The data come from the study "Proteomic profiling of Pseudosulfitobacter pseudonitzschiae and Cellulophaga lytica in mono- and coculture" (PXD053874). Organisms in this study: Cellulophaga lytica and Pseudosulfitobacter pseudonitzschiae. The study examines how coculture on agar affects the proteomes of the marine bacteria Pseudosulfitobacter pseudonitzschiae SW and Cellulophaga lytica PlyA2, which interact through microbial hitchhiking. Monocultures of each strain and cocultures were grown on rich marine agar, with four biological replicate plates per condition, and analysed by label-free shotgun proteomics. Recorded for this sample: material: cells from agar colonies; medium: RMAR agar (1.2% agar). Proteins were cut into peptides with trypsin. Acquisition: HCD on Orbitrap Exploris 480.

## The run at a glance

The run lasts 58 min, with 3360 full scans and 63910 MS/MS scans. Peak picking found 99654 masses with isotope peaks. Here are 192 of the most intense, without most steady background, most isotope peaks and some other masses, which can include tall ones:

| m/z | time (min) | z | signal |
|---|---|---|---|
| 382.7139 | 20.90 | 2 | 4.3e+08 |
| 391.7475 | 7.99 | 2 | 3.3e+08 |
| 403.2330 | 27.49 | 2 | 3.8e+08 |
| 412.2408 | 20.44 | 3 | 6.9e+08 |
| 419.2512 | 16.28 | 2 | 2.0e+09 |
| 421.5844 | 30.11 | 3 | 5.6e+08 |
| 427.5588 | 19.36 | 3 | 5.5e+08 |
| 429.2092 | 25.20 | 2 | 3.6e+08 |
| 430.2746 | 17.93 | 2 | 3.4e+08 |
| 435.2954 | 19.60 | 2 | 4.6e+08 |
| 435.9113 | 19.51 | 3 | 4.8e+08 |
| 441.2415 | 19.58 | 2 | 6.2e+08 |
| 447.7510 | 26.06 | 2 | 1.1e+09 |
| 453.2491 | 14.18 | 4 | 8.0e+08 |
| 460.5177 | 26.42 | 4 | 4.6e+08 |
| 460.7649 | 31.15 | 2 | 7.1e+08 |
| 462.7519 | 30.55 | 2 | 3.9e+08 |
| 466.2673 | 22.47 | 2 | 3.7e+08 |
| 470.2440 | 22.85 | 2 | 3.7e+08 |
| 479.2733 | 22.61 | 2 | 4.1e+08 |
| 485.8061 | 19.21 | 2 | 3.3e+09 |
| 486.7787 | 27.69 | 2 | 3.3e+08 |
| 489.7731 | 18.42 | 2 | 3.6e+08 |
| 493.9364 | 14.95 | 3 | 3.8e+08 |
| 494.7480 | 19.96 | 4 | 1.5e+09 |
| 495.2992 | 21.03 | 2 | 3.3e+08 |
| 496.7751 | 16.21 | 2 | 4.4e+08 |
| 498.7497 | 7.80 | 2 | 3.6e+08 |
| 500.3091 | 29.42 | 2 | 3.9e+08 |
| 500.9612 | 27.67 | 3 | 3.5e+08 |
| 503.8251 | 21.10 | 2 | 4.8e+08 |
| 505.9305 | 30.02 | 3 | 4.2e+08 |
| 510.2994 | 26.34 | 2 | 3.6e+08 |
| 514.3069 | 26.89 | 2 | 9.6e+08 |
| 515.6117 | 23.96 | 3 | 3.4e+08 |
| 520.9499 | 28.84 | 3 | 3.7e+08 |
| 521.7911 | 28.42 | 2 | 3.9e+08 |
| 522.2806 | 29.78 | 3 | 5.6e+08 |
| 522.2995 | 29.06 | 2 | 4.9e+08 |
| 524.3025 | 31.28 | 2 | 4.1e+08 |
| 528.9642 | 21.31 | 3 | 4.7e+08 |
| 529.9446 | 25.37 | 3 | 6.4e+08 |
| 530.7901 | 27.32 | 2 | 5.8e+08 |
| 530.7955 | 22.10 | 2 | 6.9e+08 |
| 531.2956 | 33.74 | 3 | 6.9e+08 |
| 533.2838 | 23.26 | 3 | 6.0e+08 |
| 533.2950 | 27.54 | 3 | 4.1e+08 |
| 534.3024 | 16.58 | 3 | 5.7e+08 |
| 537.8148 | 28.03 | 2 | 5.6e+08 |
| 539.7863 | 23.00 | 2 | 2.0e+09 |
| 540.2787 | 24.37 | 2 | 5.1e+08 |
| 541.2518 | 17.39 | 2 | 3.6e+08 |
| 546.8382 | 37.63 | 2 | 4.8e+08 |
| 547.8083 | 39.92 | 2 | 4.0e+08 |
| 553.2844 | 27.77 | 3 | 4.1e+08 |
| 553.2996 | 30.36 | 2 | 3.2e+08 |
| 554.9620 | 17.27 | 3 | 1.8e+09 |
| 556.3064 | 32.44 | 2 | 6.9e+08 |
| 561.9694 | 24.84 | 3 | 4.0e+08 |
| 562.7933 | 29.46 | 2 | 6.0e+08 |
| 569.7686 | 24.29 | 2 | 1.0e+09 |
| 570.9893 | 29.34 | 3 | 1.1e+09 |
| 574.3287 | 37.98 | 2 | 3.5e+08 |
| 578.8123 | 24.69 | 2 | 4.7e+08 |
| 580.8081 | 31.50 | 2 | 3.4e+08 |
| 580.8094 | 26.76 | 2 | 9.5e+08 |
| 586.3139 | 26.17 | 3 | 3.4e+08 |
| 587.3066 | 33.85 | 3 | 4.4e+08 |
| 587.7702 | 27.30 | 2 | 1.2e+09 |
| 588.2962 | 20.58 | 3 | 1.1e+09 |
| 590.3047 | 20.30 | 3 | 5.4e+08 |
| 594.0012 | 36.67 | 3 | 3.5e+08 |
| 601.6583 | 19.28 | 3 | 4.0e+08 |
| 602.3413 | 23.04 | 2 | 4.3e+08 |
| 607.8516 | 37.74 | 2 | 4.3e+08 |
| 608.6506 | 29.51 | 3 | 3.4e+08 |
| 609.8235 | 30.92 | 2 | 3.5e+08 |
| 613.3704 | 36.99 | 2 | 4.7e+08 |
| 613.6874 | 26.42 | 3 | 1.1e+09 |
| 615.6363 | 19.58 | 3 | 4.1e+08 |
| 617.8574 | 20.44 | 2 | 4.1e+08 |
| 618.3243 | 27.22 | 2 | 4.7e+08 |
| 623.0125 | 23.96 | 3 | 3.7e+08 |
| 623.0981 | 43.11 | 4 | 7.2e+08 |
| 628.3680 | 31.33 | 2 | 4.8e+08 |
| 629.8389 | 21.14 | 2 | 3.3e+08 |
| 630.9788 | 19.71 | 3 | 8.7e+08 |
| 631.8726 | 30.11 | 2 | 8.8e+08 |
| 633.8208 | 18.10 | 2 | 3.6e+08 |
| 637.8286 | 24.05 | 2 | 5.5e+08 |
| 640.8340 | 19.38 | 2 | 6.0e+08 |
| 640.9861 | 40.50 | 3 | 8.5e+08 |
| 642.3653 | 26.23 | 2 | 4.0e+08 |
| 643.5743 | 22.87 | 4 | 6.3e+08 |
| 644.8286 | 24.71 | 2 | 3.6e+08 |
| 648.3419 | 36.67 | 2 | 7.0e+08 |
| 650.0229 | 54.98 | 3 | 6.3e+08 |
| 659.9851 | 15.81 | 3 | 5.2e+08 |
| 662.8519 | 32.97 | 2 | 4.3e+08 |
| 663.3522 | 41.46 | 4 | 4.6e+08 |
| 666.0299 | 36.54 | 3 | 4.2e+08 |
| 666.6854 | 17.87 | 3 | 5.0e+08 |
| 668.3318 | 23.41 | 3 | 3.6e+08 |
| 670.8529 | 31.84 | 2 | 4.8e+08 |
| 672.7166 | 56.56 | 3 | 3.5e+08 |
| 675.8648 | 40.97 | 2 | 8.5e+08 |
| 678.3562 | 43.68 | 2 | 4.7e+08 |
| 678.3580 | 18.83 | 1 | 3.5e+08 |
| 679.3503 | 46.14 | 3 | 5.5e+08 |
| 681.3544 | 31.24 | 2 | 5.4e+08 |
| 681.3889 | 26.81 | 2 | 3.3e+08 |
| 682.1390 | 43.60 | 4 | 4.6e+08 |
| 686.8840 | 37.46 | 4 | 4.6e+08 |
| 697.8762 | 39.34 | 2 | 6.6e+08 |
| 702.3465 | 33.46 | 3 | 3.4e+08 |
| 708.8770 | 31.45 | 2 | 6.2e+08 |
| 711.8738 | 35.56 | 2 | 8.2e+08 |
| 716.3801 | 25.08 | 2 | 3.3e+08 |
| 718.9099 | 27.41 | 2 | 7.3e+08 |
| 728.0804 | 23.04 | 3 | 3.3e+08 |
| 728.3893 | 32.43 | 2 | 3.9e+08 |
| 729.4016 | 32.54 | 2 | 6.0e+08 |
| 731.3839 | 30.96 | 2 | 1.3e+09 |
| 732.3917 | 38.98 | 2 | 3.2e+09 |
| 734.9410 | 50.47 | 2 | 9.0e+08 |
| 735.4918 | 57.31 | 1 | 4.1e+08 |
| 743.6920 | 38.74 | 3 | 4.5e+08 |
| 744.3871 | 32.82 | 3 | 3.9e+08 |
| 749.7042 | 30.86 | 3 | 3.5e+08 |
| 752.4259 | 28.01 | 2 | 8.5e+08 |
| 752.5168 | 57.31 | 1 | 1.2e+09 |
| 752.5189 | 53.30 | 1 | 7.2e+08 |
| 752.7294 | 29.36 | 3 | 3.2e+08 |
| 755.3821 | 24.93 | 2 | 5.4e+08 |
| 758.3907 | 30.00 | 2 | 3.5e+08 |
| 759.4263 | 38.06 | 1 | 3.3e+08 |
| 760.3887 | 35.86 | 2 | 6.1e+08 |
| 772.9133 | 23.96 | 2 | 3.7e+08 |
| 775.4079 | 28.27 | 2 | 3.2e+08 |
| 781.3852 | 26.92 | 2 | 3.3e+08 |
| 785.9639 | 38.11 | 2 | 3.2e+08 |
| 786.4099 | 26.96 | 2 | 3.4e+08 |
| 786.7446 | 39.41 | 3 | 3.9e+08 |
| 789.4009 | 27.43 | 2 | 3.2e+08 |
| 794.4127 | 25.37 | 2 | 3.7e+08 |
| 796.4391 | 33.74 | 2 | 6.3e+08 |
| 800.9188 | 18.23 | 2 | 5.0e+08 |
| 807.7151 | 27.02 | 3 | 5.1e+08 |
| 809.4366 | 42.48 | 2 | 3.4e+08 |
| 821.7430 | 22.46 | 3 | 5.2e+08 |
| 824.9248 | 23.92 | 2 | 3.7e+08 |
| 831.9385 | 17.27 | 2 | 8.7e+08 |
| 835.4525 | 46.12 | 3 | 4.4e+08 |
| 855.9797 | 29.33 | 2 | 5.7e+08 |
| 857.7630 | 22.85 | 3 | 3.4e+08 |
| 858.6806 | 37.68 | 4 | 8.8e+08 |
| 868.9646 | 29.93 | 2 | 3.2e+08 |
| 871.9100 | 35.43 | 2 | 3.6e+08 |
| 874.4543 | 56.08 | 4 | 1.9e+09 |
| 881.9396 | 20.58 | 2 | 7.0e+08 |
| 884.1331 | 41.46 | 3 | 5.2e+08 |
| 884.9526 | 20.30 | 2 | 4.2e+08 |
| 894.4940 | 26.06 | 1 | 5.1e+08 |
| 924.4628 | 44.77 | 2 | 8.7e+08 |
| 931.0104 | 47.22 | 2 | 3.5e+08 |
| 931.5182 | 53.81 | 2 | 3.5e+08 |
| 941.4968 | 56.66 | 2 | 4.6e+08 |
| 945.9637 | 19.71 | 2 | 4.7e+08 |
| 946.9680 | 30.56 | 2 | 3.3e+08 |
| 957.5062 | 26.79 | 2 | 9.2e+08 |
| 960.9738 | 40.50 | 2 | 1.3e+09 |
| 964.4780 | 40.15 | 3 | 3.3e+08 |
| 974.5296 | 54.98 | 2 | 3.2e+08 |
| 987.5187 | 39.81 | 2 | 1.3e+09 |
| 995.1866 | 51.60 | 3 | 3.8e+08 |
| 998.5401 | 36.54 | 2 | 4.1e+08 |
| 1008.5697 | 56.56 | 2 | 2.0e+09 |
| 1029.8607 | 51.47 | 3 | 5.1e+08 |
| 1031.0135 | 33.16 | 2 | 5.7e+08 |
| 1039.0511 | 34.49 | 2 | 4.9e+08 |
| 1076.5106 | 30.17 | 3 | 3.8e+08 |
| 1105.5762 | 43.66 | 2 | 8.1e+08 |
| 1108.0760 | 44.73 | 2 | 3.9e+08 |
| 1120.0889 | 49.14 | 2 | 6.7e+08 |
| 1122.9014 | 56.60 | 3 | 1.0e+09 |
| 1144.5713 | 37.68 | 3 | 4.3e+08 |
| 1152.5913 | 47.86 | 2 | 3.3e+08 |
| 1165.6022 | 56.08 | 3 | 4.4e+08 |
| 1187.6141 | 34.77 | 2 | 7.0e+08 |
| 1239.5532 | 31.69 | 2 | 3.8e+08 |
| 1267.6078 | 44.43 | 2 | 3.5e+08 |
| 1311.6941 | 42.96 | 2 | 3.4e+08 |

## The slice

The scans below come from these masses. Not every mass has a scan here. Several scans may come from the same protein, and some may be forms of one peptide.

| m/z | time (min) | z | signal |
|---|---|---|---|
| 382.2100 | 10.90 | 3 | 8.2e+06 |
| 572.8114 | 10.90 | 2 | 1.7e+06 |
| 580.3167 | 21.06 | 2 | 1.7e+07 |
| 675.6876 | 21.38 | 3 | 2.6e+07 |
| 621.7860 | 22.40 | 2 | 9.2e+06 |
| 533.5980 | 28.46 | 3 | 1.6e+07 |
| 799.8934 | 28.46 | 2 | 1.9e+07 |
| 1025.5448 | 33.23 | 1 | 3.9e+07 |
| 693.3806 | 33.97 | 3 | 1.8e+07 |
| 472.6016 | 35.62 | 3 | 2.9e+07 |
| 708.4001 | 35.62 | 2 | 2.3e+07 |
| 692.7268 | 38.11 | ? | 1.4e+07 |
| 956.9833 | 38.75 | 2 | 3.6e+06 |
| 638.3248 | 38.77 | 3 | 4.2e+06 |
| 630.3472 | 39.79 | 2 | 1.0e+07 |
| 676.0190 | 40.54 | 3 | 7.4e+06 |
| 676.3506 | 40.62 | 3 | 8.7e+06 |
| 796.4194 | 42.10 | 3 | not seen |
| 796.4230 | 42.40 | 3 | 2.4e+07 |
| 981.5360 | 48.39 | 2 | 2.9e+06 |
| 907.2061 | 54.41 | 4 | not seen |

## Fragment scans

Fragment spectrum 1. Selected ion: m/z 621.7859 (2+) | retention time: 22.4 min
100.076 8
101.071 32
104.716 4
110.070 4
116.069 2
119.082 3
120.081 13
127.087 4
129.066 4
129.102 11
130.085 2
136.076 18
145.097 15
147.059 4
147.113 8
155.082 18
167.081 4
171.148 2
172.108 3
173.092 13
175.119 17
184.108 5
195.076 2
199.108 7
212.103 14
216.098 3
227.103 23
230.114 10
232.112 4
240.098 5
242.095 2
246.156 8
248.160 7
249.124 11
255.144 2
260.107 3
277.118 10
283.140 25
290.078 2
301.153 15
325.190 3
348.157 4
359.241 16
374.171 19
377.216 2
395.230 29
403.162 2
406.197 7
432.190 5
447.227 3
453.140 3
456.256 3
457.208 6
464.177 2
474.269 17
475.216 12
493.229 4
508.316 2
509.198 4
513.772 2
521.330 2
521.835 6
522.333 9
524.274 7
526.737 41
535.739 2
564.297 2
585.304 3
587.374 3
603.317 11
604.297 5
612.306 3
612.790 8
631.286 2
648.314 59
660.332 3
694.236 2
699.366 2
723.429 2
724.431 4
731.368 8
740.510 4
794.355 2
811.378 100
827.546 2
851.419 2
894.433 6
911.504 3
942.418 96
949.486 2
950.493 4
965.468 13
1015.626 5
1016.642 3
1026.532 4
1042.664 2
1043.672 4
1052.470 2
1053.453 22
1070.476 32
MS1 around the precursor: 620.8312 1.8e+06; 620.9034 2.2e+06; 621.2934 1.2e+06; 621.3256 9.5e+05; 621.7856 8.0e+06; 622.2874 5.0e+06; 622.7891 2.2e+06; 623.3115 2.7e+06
Peak identities: y1 175.119, y2 246.156, y3 359.241, y4 474.269, y5 648.314, y6 811.378, y6^2 406.197, y7 942.418, y8 1070.476, y8^2 535.739, b2 173.092, b3 301.153, b4 432.190, y4-H2O 456.256, y5-NH3 631.286, y6-NH3 794.355, y8-H2O 1052.470, y8-NH3 1053.453, y8-H2O^2 526.737, b2-H2O 155.082, b3-H2O 283.140, a2 145.097, TQ-H2O internal 212.103, TQ internal 230.114, QM-CO internal 232.112, QM internal 260.107, C[+71.0371]D internal 290.078, C[+71.0371]DL internal 403.162, immonium Q 101.071, immonium Y 136.076
Proposed peptides:
- ATQMYC[+71.0371]DLAR | 90%

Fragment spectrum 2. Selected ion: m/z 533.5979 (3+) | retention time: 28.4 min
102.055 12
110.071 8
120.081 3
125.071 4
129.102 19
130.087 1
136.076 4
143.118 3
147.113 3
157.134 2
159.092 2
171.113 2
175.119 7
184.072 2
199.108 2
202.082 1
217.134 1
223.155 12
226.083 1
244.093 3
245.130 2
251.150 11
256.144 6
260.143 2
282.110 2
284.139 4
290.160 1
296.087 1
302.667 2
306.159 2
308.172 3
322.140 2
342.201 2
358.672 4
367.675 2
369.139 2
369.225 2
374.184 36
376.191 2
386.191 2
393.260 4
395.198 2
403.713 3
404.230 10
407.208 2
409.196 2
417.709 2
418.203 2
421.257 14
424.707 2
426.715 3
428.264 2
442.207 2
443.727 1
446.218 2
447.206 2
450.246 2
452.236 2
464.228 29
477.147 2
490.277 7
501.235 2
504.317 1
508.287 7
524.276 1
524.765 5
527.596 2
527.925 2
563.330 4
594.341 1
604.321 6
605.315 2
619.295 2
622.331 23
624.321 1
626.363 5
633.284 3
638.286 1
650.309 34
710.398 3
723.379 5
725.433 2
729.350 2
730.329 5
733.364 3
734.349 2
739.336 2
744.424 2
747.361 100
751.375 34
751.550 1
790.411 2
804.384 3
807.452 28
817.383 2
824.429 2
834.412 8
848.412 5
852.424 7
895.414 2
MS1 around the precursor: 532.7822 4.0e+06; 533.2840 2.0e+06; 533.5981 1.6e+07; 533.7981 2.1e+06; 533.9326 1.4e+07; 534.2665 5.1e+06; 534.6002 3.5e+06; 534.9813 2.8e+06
Peak identities: y1 175.119, y2 306.159, y3 407.208, y4 464.228, y5 650.309, y6 747.361, y6^2 374.184, y7 848.412, y7^2 424.707, b2 251.150, b3 308.172, b4 421.257, b5 508.287, b6 622.331, b7 751.375, b7^2 376.191, b8 852.424, b8^2 426.715, y4-H2O 446.218, y4-NH3 447.206, y5-NH3 633.284, y6-H2O 729.350, y6-NH3 730.329, b3-H2O 290.160, b5-H2O 490.277, b6-H2O 604.321, b6-H2O^2 302.667, b7-H2O 733.364, b7-NH3 734.349, b7-NH3^2 367.675, b8-H2O 834.412, b8-H2O^2 417.709, b8-NH3^2 418.203, a2 223.155, a4 393.260, a7 723.379, a8 824.429, parent-H2O^3 527.596, parent-NH3^3 527.925, IG-CO internal 143.118, IG internal 171.113, SN-H2O internal 184.072, TP internal 199.108, SN internal 202.082, NE-H2O internal 226.083, NE internal 244.093, PW-CO internal 256.144, PW internal 284.139, TPWG internal 442.207, immonium E 102.055, immonium H 110.071, immonium W 159.092
Proposed peptides:
- HIGLSNETPWGTMR | 99%

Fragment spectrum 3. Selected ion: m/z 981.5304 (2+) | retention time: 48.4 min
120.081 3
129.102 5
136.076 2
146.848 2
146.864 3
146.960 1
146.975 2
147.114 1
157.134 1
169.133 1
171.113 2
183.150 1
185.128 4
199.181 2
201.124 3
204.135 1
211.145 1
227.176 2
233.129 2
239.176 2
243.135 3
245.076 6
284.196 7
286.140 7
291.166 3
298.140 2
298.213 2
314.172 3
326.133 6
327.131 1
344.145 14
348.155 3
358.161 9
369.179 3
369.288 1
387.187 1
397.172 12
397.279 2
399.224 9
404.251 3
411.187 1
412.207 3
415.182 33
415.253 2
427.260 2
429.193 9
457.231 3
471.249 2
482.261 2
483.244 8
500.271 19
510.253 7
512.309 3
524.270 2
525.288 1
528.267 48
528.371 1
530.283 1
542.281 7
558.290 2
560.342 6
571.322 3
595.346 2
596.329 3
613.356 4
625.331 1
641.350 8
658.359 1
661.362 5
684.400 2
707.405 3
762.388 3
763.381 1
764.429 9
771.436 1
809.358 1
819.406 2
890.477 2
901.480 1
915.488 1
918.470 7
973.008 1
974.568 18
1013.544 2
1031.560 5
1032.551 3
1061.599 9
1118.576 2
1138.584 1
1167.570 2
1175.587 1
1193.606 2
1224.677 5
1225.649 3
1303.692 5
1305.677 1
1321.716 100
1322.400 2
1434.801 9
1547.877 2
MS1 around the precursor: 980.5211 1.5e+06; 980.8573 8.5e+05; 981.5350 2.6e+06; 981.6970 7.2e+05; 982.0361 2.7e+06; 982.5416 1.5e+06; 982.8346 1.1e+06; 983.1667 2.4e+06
Peak identities: y1 147.114, y2 204.135, y3 291.166, y4 404.251, y6 560.342, y7 707.405, y8 764.429, y10 974.568, y11 1061.599, y12 1224.677, y13 1321.716, y13^2 661.362, y14 1434.801, y15 1547.877, b2 245.076, b3 344.145, b4 415.182, b5 528.267, b6 641.350, y1-H2O 129.102, y13-H2O 1303.692, b3-H2O 326.133, b4-H2O 397.172, b5-H2O 510.253, a4 387.187, a5 500.271, a6 613.356, AL-CO internal 157.134, VA internal 171.113, IP-CO internal 183.150, AL internal 185.128, LI-CO internal 199.181, LS internal 201.124, IP internal 211.145, LI internal 227.176, VAL internal 284.196, DVA internal 286.140, ALI internal 298.213, PYS internal 348.155, VALI internal 397.279, DVAL internal 399.224, PYSPL internal 558.290, PLGFGV internal 571.322, immonium F 120.081, immonium Y 136.076
Proposed peptides:
- EDVALIPYSPLGFGVLSGK | 90%

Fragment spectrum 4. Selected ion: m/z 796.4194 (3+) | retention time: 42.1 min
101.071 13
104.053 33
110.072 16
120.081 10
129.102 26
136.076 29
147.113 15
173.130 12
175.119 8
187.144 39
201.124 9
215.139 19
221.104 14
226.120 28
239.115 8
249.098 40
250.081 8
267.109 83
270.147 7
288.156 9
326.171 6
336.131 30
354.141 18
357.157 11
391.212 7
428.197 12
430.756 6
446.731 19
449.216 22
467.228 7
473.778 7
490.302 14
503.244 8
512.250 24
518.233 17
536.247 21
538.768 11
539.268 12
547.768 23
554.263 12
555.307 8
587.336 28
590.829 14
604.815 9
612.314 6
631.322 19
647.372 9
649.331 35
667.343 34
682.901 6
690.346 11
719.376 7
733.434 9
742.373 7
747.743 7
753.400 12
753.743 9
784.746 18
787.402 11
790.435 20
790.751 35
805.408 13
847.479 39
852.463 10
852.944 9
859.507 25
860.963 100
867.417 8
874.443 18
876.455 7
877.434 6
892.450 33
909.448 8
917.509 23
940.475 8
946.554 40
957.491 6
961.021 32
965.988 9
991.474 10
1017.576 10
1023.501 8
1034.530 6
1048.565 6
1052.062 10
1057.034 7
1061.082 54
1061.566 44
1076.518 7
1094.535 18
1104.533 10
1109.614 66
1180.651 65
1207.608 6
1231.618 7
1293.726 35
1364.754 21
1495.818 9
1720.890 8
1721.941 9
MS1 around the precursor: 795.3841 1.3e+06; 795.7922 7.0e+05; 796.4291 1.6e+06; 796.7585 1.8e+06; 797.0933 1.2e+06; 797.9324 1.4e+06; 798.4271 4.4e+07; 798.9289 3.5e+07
Peak identities: y1 147.113, y4 490.302, y6 733.434, y7 847.479, y8 946.554, y8^2 473.778, y9 1109.614, y9^2 555.307, y10 1180.651, y10^2 590.829, y11 1293.726, y11^2 647.372, y12 1364.754, y13 1495.818, y15^2 860.963, y16^2 917.509, y17^2 961.021, y18^2 1017.576, y19^2 1061.082, b2 267.109, b3 354.141, b4 467.228, b5 554.263, b6 667.343, b8 892.450, b8^2 446.731, b9 1023.501, b9^2 512.250, b10 1094.535, b10^2 547.768, b11 1207.608, y1-H2O 129.102, y15-NH3^2 852.463, y19-H2O^2 1052.062, b2-H2O 249.098, b3-H2O 336.131, b4-H2O 449.216, b5-H2O 536.247, b6-H2O 649.331, b8-H2O 874.443, b9-H2O^2 503.244, b10-H2O 1076.518, b10-H2O^2 538.768, b12-NH3^2 631.322, b17-H2O^2 940.475, a2 239.115, parent-NH3^3 790.751, SL-CO internal 173.130, SL internal 201.124, PQ internal 226.120, SLS-H2O internal 270.147, SLS internal 288.156, PQM internal 357.157, PQMA internal 428.197, PQMALA internal 612.314, immonium Q 101.071, immonium M 104.053, immonium H 110.072, immonium F 120.081, immonium Y 136.076, b10-H2O^2 M+1 539.268
Proposed peptides:
- EHSLSLPQMALAYVNSRPFVK | 90%

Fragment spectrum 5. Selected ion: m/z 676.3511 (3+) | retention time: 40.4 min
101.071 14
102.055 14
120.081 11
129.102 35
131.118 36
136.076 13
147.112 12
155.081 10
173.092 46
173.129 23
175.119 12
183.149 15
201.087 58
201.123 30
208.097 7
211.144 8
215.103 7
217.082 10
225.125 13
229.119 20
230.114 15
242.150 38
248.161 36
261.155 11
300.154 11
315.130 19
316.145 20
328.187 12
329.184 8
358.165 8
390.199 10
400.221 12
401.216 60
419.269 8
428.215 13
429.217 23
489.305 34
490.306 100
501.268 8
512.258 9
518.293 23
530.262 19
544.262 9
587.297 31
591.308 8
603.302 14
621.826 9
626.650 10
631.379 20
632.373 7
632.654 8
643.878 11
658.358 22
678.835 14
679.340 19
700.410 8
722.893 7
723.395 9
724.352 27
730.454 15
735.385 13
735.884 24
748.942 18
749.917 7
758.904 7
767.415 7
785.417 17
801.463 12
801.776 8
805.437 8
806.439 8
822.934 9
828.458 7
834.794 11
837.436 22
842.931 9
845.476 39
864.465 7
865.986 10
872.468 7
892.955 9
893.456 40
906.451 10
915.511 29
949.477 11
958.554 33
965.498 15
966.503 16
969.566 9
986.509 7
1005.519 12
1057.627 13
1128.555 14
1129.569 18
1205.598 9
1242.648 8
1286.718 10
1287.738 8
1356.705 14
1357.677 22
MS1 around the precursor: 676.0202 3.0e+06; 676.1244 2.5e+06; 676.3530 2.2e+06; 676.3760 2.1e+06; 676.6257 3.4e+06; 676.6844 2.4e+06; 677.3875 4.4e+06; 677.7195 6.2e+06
Peak identities: y1 175.119, y3 401.216, y4 587.297, y5 724.352, y6 837.436, y7 966.503, y8 1129.569, y9 1242.648, y9^2 621.826, y10 1357.677, y10^2 679.340, y11^2 735.884, y13^2 842.931, y14^2 893.456, b2 242.150, b7 785.417, y7-NH3 949.477, b2-NH3 225.125, b7-H2O 767.415, immonium Q 101.071, immonium E 102.055, immonium Y 136.076
Proposed peptides:
- LQTDVIDLYQ(deam)LHWPER | 98%

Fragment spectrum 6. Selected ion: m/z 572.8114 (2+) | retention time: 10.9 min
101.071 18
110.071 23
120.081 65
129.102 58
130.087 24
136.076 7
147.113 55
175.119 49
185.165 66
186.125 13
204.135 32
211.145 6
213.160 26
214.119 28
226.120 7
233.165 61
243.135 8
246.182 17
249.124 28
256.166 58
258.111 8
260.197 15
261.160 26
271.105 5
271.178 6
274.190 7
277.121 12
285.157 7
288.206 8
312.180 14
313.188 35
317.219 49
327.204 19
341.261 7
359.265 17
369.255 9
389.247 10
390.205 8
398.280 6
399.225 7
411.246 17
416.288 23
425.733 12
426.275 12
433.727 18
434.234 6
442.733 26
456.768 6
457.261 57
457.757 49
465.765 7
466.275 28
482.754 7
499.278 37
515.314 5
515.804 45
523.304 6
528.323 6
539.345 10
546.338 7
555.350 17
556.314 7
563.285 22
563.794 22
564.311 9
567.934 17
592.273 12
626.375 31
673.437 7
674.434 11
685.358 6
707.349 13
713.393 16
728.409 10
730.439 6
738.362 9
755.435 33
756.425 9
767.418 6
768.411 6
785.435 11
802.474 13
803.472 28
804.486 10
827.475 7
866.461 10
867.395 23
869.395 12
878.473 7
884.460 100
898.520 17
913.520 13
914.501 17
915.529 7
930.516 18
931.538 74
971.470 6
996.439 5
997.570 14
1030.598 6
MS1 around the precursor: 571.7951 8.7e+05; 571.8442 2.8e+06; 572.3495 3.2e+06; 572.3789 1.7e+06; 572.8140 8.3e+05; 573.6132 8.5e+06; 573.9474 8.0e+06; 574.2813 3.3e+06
Peak identities: y1 175.119, y2 312.180, y3 411.246, y4 539.345, y5 626.375, y7 884.460, y7^2 442.733, y8^2 499.278, b2 261.160, b3 390.205, y7-H2O^2 433.727, a2 233.165, immonium H 110.071, immonium F 120.081
Proposed peptides:
- FLEESKVHR | 99%

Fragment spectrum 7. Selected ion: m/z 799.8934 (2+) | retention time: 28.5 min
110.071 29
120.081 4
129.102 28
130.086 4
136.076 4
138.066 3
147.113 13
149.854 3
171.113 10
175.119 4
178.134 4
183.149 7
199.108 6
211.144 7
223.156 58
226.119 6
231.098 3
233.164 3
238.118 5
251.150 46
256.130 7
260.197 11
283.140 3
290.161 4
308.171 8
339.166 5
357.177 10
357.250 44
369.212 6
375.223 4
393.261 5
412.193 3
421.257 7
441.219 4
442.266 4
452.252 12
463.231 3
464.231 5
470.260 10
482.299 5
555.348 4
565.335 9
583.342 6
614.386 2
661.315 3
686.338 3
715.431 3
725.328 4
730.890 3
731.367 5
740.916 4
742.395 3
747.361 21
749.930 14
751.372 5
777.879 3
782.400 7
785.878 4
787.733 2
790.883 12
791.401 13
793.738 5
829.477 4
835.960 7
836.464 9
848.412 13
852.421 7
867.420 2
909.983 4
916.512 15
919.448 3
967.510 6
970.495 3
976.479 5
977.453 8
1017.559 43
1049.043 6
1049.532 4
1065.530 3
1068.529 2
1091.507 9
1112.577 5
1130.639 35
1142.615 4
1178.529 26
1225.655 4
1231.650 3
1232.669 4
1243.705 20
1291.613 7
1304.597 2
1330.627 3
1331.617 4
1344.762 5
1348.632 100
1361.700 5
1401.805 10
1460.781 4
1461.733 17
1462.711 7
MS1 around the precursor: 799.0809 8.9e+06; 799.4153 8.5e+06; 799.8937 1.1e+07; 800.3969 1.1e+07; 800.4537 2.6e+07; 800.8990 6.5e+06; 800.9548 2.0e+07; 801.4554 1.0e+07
The same neutral mass as scan 2, in a different charge state and at about the same time. Shared peaks include that scan's b3, b4, b7, b8, y1, y4, y6 and y7.
Peak identities: y1 175.119, y4 464.231, y6 747.361, y7 848.412, y8 977.453, y9 1091.507, y10 1178.529, y11 1291.613, y12 1348.632, y13 1461.733, y13^2 731.367, b2 251.150, b3 308.171, b4 421.257, b7 751.372, b8 852.421, y12-H2O 1330.627, y12-NH3 1331.617, b3-H2O 290.161, a2 223.156, a4 393.261, parent-H2O^2 790.883, IG internal 171.113, ET internal 231.098, immonium H 110.071
Proposed peptides:
- HIGLSNETPWGTMR | 99%
Apparently also in the isolation window: TPGTLITSNTSGIPIK, charge 2, m/z 800.45; its peaks: y1 147.113, b2 199.108, b3 256.130, y2 260.197, b4 357.177, y3 357.250, b5 470.260, b6 583.342, y6 614.386, y7 715.431, y8 829.477, y9 916.512, y10 1017.559, y11 1130.639, y14 1401.805

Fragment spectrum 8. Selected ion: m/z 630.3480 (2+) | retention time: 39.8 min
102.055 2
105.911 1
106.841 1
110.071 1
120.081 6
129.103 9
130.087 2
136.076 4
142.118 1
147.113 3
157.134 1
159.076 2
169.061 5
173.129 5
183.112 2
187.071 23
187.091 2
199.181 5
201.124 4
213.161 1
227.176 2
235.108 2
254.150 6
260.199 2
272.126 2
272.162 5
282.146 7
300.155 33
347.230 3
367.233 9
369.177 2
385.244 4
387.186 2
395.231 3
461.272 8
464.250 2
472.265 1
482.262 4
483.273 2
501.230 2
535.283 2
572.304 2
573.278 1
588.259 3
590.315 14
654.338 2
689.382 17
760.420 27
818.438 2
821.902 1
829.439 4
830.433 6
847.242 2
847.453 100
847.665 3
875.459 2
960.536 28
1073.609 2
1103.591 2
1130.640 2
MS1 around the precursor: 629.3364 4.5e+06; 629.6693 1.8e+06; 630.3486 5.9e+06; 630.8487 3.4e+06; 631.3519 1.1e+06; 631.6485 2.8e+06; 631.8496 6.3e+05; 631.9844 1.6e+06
Peak identities: y1 147.113, y2 260.199, y3 347.230, y4 461.272, y5 590.315, y6 689.382, y7 760.420, y8 847.453, y9 960.536, y11 1130.640, b2 187.071, b3 300.155, y1-H2O 129.103, y1-NH3 130.087, y5-H2O 572.304, y8-H2O 829.439, y8-NH3 830.433, b2-H2O 169.061, b3-H2O 282.146, b4-H2O 395.231, b5-H2O 482.262, a1 102.055, a2 159.076, a3 272.162, IS-CO internal 173.129, IS-H2O internal 183.112, LI-CO internal 199.181, IS internal 201.124, LI internal 227.176, LISA internal 385.244, SAVE internal 387.186
Proposed peptides:
- EGLISAVENSLK | 99%

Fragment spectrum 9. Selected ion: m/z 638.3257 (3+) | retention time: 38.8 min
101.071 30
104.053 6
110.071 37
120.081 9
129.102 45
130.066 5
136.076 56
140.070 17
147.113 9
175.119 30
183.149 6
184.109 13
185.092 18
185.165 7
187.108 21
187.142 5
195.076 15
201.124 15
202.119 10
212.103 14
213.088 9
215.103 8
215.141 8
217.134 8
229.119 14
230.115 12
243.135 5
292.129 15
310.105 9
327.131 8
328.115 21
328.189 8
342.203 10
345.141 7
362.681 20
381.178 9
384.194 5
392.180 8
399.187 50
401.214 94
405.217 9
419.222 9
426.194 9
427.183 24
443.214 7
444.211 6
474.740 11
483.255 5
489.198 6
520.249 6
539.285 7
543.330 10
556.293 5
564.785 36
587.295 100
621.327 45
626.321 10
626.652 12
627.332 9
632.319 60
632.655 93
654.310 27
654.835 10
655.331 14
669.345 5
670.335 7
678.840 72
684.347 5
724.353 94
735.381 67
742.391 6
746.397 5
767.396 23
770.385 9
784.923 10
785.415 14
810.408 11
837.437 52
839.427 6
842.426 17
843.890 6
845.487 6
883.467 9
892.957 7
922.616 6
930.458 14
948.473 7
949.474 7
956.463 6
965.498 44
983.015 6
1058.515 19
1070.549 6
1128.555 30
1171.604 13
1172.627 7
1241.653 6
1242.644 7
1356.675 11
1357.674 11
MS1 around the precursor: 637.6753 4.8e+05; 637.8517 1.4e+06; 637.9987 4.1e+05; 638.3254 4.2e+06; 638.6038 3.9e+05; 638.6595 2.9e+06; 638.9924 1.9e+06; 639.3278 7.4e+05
Against scan 5, this peptide measures about 114.08 Da lighter. Recurring here: scan 5's y1, y3, y4, y5 and y6. Moved by the same mass, divided by the ion's charge: scan 5's y9 to 1128.555 (y8 here), y9^2 to 564.785 (y8^2 here), y11^2 to 678.840 (y10^2 here).
Peak identities: y1 175.119, y3 401.214, y4 587.295, y5 724.353, y5^2 362.681, y6 837.437, y6^2 419.222, y7 965.498, y7^2 483.255, y8 1128.555, y8^2 564.785, y9 1241.653, y9^2 621.327, y10 1356.675, y10^2 678.840, y11^2 735.381, y12^2 784.923, y13^2 842.426, y14^2 892.957, b2 230.115, b3 345.141, b4 444.211, b7 785.415, b8 948.473, y3-NH3 384.194, y7-NH3^2 474.740, y10-NH3^2 670.335, b2-H2O 212.103, b2-NH3 213.088, b3-H2O 327.131, b3-NH3 328.115, b4-H2O 426.194, b4-NH3 427.183, b5-H2O 539.285, b6-H2O 654.310, b7-H2O 767.396, b8-H2O 930.458, b9-H2O 1058.515, b10-H2O 1171.604, b11-H2O^2 654.835, b11-NH3^2 655.331, a1 101.071, a2 202.119, parent-H2O^3 632.319, parent-NH3^3 632.655, DV-CO internal 187.108, ID-CO internal 201.124, DV internal 215.103, ID internal 229.119, YQ internal 292.129, DVI internal 328.189, IDL internal 342.203, DLY internal 392.180, LYQ internal 405.217, DVID internal 443.214, immonium H 110.071, immonium Y 136.076, b8 M+1 949.474, y10 M+1 1357.674
Proposed peptides:
- QTDVIDLYQLHWPER | 99%

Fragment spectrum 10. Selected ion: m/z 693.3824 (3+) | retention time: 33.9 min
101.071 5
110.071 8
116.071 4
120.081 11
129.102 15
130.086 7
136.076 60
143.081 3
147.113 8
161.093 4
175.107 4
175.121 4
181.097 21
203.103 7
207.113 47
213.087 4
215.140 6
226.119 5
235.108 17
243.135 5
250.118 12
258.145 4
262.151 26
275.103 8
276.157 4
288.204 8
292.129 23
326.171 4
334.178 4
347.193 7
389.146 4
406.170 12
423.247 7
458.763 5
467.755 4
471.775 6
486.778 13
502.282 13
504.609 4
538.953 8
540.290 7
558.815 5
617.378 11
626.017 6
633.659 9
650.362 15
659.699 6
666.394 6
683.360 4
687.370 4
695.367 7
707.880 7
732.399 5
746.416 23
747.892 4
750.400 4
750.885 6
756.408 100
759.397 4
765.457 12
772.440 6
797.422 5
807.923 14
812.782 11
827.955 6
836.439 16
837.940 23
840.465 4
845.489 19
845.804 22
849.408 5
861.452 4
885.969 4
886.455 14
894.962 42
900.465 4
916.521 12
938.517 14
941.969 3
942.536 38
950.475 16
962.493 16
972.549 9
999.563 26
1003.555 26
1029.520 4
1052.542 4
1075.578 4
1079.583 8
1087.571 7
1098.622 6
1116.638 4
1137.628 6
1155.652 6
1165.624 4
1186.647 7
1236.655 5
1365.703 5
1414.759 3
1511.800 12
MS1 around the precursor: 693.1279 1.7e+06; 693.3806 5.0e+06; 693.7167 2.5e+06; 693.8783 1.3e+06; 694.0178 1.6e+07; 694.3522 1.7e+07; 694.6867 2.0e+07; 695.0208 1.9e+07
Peak identities: y1 175.121, y5 617.378, y6 746.416, y7 845.489, y7^2 423.247, y8 916.521, y8^2 458.763, y9 1003.555, y9^2 502.282, y10 1116.638, y10^2 558.815, y14^2 772.440, y17^2 938.517, y17^3 626.017, y18^3 659.699, b2 203.103, b8 849.408, b9 962.493, b10 1075.578, y10-H2O 1098.622, y15-NH3^2 827.955, a2 175.107, parent-H2O^3 687.370, immonium Q 101.071, immonium F 120.081
Proposed peptides:
- TTGFQKEGLISAVENSLKR | 99%
Apparently also in the isolation window: YQNYPDIVDLRNEIAEK, charge 3, m/z 694.02; its peaks: y1 147.113, y2 276.157, b2 292.129, y3 347.193, b3 406.170, y8 972.549, y9 1087.571, y10 1186.647, y12 1414.759, y13 1511.800

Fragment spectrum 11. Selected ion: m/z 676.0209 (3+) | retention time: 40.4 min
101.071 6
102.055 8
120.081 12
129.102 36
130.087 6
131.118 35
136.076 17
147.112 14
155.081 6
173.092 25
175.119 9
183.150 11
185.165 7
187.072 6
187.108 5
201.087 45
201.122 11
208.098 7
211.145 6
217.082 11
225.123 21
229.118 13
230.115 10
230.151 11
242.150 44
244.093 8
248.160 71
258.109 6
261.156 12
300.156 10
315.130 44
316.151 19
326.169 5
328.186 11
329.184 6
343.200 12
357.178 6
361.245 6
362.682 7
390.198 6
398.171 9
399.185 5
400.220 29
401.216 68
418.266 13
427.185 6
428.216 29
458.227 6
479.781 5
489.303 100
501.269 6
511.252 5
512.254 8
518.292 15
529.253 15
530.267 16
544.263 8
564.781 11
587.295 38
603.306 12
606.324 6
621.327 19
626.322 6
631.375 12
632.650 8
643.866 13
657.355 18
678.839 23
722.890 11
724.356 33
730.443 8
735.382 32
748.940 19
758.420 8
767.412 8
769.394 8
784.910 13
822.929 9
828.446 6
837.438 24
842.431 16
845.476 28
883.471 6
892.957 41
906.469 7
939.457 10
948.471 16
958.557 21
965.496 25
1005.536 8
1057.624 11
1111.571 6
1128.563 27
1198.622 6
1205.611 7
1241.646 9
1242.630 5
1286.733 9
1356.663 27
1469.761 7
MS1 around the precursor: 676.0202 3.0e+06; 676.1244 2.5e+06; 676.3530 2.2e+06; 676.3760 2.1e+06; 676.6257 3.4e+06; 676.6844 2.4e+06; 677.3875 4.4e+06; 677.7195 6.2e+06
Relative to scan 5, this peptide measures about 0.99 Da lighter. Recurring here: that scan's b2, y1, y3, y4, y5 and y6. Moved by the same mass, divided by the ion's charge: scan 5's y7 to 965.496, y8 to 1128.563, y9 to 1241.646, y9^2 to 621.327, y10 to 1356.663.
Peak identities: y1 175.119, y3 401.216, y4 587.295, y5 724.356, y5^2 362.682, y6 837.438, y7 965.496, y8 1128.563, y8^2 564.781, y9 1241.646, y9^2 621.327, y10 1356.663, y10^2 678.839, y11 1469.761, y11^2 735.382, y12^2 784.910, y13^2 842.431, y14^2 892.957, b2 242.150, b3 343.200, b4 458.227, y7-NH3 948.471, b2-NH3 225.123, b3-NH3 326.169, TDV internal 316.151, DVI internal 328.186, immonium Q 101.071, immonium E 102.055, immonium Y 136.076
Proposed peptides:
- LQTDVIDLYQLHWPER | 99%

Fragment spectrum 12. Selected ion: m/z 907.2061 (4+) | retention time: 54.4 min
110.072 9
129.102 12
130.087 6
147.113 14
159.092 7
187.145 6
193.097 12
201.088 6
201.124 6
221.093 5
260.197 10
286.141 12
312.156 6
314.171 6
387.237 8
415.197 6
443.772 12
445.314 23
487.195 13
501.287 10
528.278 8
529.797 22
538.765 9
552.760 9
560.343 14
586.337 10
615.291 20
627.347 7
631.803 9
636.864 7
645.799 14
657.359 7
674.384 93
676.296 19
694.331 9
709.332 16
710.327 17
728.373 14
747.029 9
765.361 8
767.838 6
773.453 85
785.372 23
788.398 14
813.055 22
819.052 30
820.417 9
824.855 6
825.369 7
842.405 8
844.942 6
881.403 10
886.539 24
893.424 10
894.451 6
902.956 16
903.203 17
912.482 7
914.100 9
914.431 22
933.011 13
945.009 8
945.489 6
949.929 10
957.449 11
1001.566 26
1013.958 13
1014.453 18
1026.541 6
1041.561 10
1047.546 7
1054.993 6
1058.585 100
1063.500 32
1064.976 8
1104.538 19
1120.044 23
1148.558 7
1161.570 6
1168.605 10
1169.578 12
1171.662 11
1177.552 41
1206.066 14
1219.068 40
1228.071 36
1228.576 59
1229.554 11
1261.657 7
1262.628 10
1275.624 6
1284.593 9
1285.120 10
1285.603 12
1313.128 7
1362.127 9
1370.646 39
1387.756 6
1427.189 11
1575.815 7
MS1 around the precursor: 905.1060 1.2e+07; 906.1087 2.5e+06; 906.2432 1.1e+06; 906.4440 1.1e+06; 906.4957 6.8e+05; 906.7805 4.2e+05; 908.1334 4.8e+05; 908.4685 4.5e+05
Peak identities: y1 147.113, y2 260.197, y4 445.314, y5 560.343, y6 674.384, y7 773.453, y7^2 387.237, y8 886.539, y8^2 443.772, y9 1001.566, y9^2 501.287, y10 1058.585, y10^2 529.797, y11 1171.662, y11^2 586.337, y12^2 636.864, y13 1387.756, y17^2 933.011, y21^2 1168.605, y22^2 1261.657, b2 221.093, b4 487.195, b5 615.291, b6 728.373, b7 842.405, b8 957.449, b9^2 552.760, b10^2 645.799, b11^2 710.327, b12^2 767.838, b13^2 824.855, b14^2 881.403, b15^2 949.929, b16^2 1013.958, b16^3 676.296, b17^2 1063.500, b17^3 709.332, b18^2 1120.044, b18^3 747.029, b19^2 1177.552, b19^3 785.372, b20^2 1228.071, b20^3 819.052, b21^2 1284.593, b22^2 1313.128, b23^2 1370.646, b23^3 914.100, b24^2 1427.189, y1-H2O 129.102, y1-NH3 130.087, y6-NH3 657.359, y10-NH3 1041.561, b17-NH3^2 1054.993, b20-H2O^2 1219.068, b21-H2O^2 1275.624, b23-NH3^2 1362.127, a2 193.097, parent-NH3^4 902.956, LGD internal 286.141, NDGK internal 415.197, immonium H 110.072, immonium W 159.092, parent-NH3^4 M+1 903.203, b23^3 M+1 914.431, b16^2 M+1 1014.453, b20^2 M+1 1228.576
Proposed peptides:
- GYEHKINDFWEDNIHQVLDTLGDLVNDGKIK | 99%

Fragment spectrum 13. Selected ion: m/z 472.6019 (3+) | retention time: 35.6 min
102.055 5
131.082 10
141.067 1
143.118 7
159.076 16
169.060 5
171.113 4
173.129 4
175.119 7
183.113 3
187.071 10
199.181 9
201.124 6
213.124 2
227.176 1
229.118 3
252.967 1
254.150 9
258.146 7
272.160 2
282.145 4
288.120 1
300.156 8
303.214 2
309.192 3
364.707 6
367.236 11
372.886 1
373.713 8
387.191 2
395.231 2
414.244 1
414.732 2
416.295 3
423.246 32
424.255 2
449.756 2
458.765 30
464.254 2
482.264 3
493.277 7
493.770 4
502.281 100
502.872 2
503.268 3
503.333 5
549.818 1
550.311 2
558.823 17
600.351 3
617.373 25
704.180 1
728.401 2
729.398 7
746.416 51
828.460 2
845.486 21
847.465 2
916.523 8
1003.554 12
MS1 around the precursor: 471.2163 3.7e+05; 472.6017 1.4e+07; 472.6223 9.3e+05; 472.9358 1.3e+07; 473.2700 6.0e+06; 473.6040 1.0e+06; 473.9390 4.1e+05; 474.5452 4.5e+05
Relative to scan 8, this peptide measures about 156.10 Da heavier. Shared peaks include scan 8's b2 and b3. Moved by the same mass: scan 8's y1 to 303.214 (y2 here), y2 to 416.295 (y3 here), y3 to 503.333 (y4 here), y4 to 617.373 (y5 here), y5 to 746.416 (y6 here).
Peak identities: y1 175.119, y2 303.214, y3 416.295, y4 503.333, y5 617.373, y5^2 309.192, y6 746.416, y6^2 373.713, y7 845.486, y7^2 423.246, y8 916.523, y8^2 458.765, y9 1003.554, y9^2 502.281, y10^2 558.823, y10^3 372.886, b2 187.071, b3 300.156, y5-NH3 600.351, y6-H2O 728.401, y6-H2O^2 364.707, y7-NH3 828.460, y7-H2O^2 414.244, y7-NH3^2 414.732, y8-H2O^2 449.756, y9-H2O^2 493.277, y9-NH3^2 493.770, y10-H2O^2 549.818, y10-NH3^2 550.311, b2-H2O 169.060, b3-H2O 282.145, b4-H2O 395.231, b5-H2O 482.264, a1 102.055, a2 159.076, a3 272.160, GL-CO internal 143.118, GL internal 171.113, IS-CO internal 173.129, IS-H2O internal 183.113, LI-CO internal 199.181, IS internal 201.124, LI internal 227.176, VE internal 229.118, SAV internal 258.146, SAVE internal 387.191
Proposed peptides:
- EGLISAVENSLKR | 99%

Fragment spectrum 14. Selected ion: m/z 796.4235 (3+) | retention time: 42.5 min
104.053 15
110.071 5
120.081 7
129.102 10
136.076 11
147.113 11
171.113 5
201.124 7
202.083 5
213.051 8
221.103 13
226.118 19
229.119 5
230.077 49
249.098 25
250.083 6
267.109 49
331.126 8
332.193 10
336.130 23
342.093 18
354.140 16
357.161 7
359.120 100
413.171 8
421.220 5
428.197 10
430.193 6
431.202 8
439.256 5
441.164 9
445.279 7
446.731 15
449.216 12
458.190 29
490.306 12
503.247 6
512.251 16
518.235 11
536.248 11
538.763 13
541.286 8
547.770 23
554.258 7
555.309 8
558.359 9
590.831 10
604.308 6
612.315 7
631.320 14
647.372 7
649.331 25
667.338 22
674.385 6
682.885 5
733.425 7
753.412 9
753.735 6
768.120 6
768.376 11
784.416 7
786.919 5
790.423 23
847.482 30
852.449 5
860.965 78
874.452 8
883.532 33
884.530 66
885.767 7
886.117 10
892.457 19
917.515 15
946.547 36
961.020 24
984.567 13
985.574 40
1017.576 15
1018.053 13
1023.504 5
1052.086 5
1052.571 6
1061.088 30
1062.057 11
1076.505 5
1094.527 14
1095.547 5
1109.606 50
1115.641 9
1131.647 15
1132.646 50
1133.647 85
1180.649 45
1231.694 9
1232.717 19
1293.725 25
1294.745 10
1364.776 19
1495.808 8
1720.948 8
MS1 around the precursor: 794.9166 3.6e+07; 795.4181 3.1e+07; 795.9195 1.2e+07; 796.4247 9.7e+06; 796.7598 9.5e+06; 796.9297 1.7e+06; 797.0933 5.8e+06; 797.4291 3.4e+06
Same precursor as scan 4 and at about the same time. The peaks in common include that scan's y11^2, y12, y13, y15^2, y16^2, y17^2, y18^2 and y19^2.
Peak identities: y1 147.113, y4 490.306, y6 733.425, y7 847.482, y8 946.547, y9 1109.606, y9^2 555.309, y10 1180.649, y10^2 590.831, y11 1293.725, y11^2 647.372, y12 1364.776, y12^2 682.885, y13 1495.808, y15 1720.948, y15^2 860.965, y16^2 917.515, y17^2 961.020, y18^2 1017.576, y19^2 1061.088, y20^3 753.412, b2 267.109, b3 354.140, b5 554.258, b6 667.338, b8 892.457, b8^2 446.731, b9 1023.504, b9^2 512.251, b10 1094.527, b10^2 547.770, b11^2 604.308, y1-H2O 129.102, y12-NH3^2 674.385, y15-NH3^2 852.449, y19-H2O^2 1052.086, y19-NH3^2 1052.571, b2-H2O 249.098, b3-H2O 336.130, b4-H2O 449.216, b5-H2O 536.248, b6-H2O 649.331, b8-H2O 874.452, b9-H2O^2 503.247, b10-H2O 1076.505, b10-H2O^2 538.763, b12-NH3^2 631.320, parent-H2O^3 790.423, SL internal 201.124, NS internal 202.083, PQ internal 226.118, PQM internal 357.161, PQMA internal 428.197, PQMALA internal 612.315, immonium M 104.053, immonium H 110.071, immonium F 120.081, immonium Y 136.076
Proposed peptides:
- EHSLSLPQMALAYVNSRPFVK | 99%
Apparently also in the isolation window: DNEVFTPIDLINAK, charge 2, m/z 794.92; its peaks: b2 230.077, y3 332.193, b3 359.120, y4 445.279, b4 458.190, y5 558.359, y8 883.532, y9 984.567, y10 1131.647

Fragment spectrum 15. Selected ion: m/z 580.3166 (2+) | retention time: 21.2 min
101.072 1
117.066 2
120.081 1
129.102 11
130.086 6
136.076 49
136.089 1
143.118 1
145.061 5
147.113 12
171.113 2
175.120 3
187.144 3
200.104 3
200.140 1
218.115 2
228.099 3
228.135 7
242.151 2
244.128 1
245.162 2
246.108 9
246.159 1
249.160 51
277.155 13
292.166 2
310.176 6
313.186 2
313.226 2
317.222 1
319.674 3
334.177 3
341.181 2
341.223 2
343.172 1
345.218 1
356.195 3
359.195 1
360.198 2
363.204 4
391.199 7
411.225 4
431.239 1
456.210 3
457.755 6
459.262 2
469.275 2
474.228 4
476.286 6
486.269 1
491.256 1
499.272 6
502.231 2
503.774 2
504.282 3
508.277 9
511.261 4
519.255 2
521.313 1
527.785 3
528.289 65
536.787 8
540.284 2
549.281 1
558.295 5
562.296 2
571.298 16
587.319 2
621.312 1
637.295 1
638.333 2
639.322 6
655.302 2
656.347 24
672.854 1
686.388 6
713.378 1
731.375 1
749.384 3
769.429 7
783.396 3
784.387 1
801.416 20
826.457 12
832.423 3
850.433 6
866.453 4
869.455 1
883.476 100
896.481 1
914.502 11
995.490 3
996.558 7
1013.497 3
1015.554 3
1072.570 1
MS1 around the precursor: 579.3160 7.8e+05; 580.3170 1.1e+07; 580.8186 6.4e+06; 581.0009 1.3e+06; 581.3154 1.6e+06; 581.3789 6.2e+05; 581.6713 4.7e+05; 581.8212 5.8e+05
Peak identities: y1 175.120, y2 246.159, y3 360.198, y4 431.239, y5 528.289, y6 656.347, y7 769.429, y8 826.457, y9 883.476, y10 996.558, b2 277.155, b3 334.177, b4 391.199, b5 504.282, y3-NH3 343.172, y5-NH3 511.261, y6-NH3 639.322, y9-NH3 866.453, b5-H2O 486.269, b8-NH3 783.396, a2 249.160, a4 363.204, a5 476.286, LG-CO internal 143.118, LG internal 171.113, LGG internal 228.135, LQ internal 242.151, GGLQ internal 356.195, immonium Q 101.072, immonium Y 136.076
Proposed peptides:
- YLGGLQPANAR | 99%

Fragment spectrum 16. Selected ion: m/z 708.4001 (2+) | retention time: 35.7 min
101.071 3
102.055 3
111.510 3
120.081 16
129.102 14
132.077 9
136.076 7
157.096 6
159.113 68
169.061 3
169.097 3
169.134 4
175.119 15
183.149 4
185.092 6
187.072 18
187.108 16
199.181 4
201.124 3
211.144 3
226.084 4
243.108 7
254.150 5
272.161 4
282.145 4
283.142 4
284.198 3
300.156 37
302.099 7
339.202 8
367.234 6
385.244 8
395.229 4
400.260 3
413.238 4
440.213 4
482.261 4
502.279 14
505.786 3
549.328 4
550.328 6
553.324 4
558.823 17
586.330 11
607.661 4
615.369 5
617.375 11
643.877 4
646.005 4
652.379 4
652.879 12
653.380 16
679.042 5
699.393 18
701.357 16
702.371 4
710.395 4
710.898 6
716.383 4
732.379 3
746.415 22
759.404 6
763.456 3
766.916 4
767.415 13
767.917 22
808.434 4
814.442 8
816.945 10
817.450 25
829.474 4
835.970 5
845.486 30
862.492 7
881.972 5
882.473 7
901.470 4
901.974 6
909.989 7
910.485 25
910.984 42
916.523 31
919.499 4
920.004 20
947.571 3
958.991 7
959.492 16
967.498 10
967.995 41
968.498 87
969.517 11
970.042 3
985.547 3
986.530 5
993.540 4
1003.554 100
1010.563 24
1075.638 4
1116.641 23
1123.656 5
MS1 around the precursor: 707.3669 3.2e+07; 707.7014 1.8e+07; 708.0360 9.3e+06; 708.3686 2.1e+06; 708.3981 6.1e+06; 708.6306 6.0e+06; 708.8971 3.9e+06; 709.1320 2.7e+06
The same neutral mass as scan 13, in a different charge state and at about the same time. The peaks in common include scan 13's y1, y5, y6, y7, y8, y9, y9^2 and y10^2.
Peak identities: y1 175.119, y5 617.375, y6 746.415, y7 845.486, y8 916.523, y9 1003.554, y9^2 502.279, y10 1116.641, y10^2 558.823, y11^2 615.369, y12^2 643.877, b2 187.072, b3 300.156, b4 413.238, y9-H2O 985.547, y9-NH3 986.530, b2-H2O 169.061, b3-H2O 282.145, b4-H2O 395.229, b5-H2O 482.261, a1 102.055, a3 272.161, a4 385.244, parent-H2O^2 699.393, GLI internal 284.198
Proposed peptides:
- EGLISAVENSLKR | 99%

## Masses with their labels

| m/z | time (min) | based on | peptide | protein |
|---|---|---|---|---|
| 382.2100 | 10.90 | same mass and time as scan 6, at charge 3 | FLEESKVHR | Protein tas (F0RET0) |
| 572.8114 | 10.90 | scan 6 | FLEESKVHR | Protein tas (F0RET0) |
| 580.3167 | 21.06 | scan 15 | YLGGLQPANAR | Protein tas (F0RET0) |
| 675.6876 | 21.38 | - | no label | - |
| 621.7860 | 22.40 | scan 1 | ATQMYC[+71.0371]DLAR | Protein tas (F0RET0) |
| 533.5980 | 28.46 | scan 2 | HIGLSNETPWGTMR | Protein tas (F0RET0) |
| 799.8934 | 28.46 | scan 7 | HIGLSNETPWGTMR | Protein tas (F0RET0) |
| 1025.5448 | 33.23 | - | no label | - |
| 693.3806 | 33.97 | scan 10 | TTGFQKEGLISAVENSLKR | Protein tas (F0RET0) |
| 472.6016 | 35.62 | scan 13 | EGLISAVENSLKR | Protein tas (F0RET0) |
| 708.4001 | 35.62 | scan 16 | EGLISAVENSLKR | Protein tas (F0RET0) |
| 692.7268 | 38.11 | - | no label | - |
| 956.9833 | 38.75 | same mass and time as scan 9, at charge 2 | QTDVIDLYQLHWPER | Protein tas (F0RET0) |
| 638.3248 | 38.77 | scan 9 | QTDVIDLYQLHWPER | Protein tas (F0RET0) |
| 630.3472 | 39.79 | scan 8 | EGLISAVENSLK | Protein tas (F0RET0) |
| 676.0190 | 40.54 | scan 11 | LQTDVIDLYQLHWPER | Protein tas (F0RET0) |
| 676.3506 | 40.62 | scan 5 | LQTDVIDLYQ(deam)LHWPER | Protein tas (F0RET0) |
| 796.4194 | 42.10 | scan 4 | EHSLSLPQMALAYVNSRPFVK | Protein tas (F0RET0) |
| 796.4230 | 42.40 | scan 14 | EHSLSLPQMALAYVNSRPFVK | Protein tas (F0RET0) |
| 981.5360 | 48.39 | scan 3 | EDVALIPYSPLGFGVLSGK | Protein tas (F0RET0) |
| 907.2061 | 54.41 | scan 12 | GYEHKINDFWEDNIHQVLDTLGDLVNDGKIK | Protein tas (F0RET0) |

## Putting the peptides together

- Scans 1, 2, 3, 4, 5, 6, 7, 8, 9, 10, 11, 12, 13, 14, 15 and 16: 12 peptides of Protein tas (Celly_1056, F0RET0). These scans cover residues 102-136, 145-198, 228-257 and 275-305 of its 348 residues.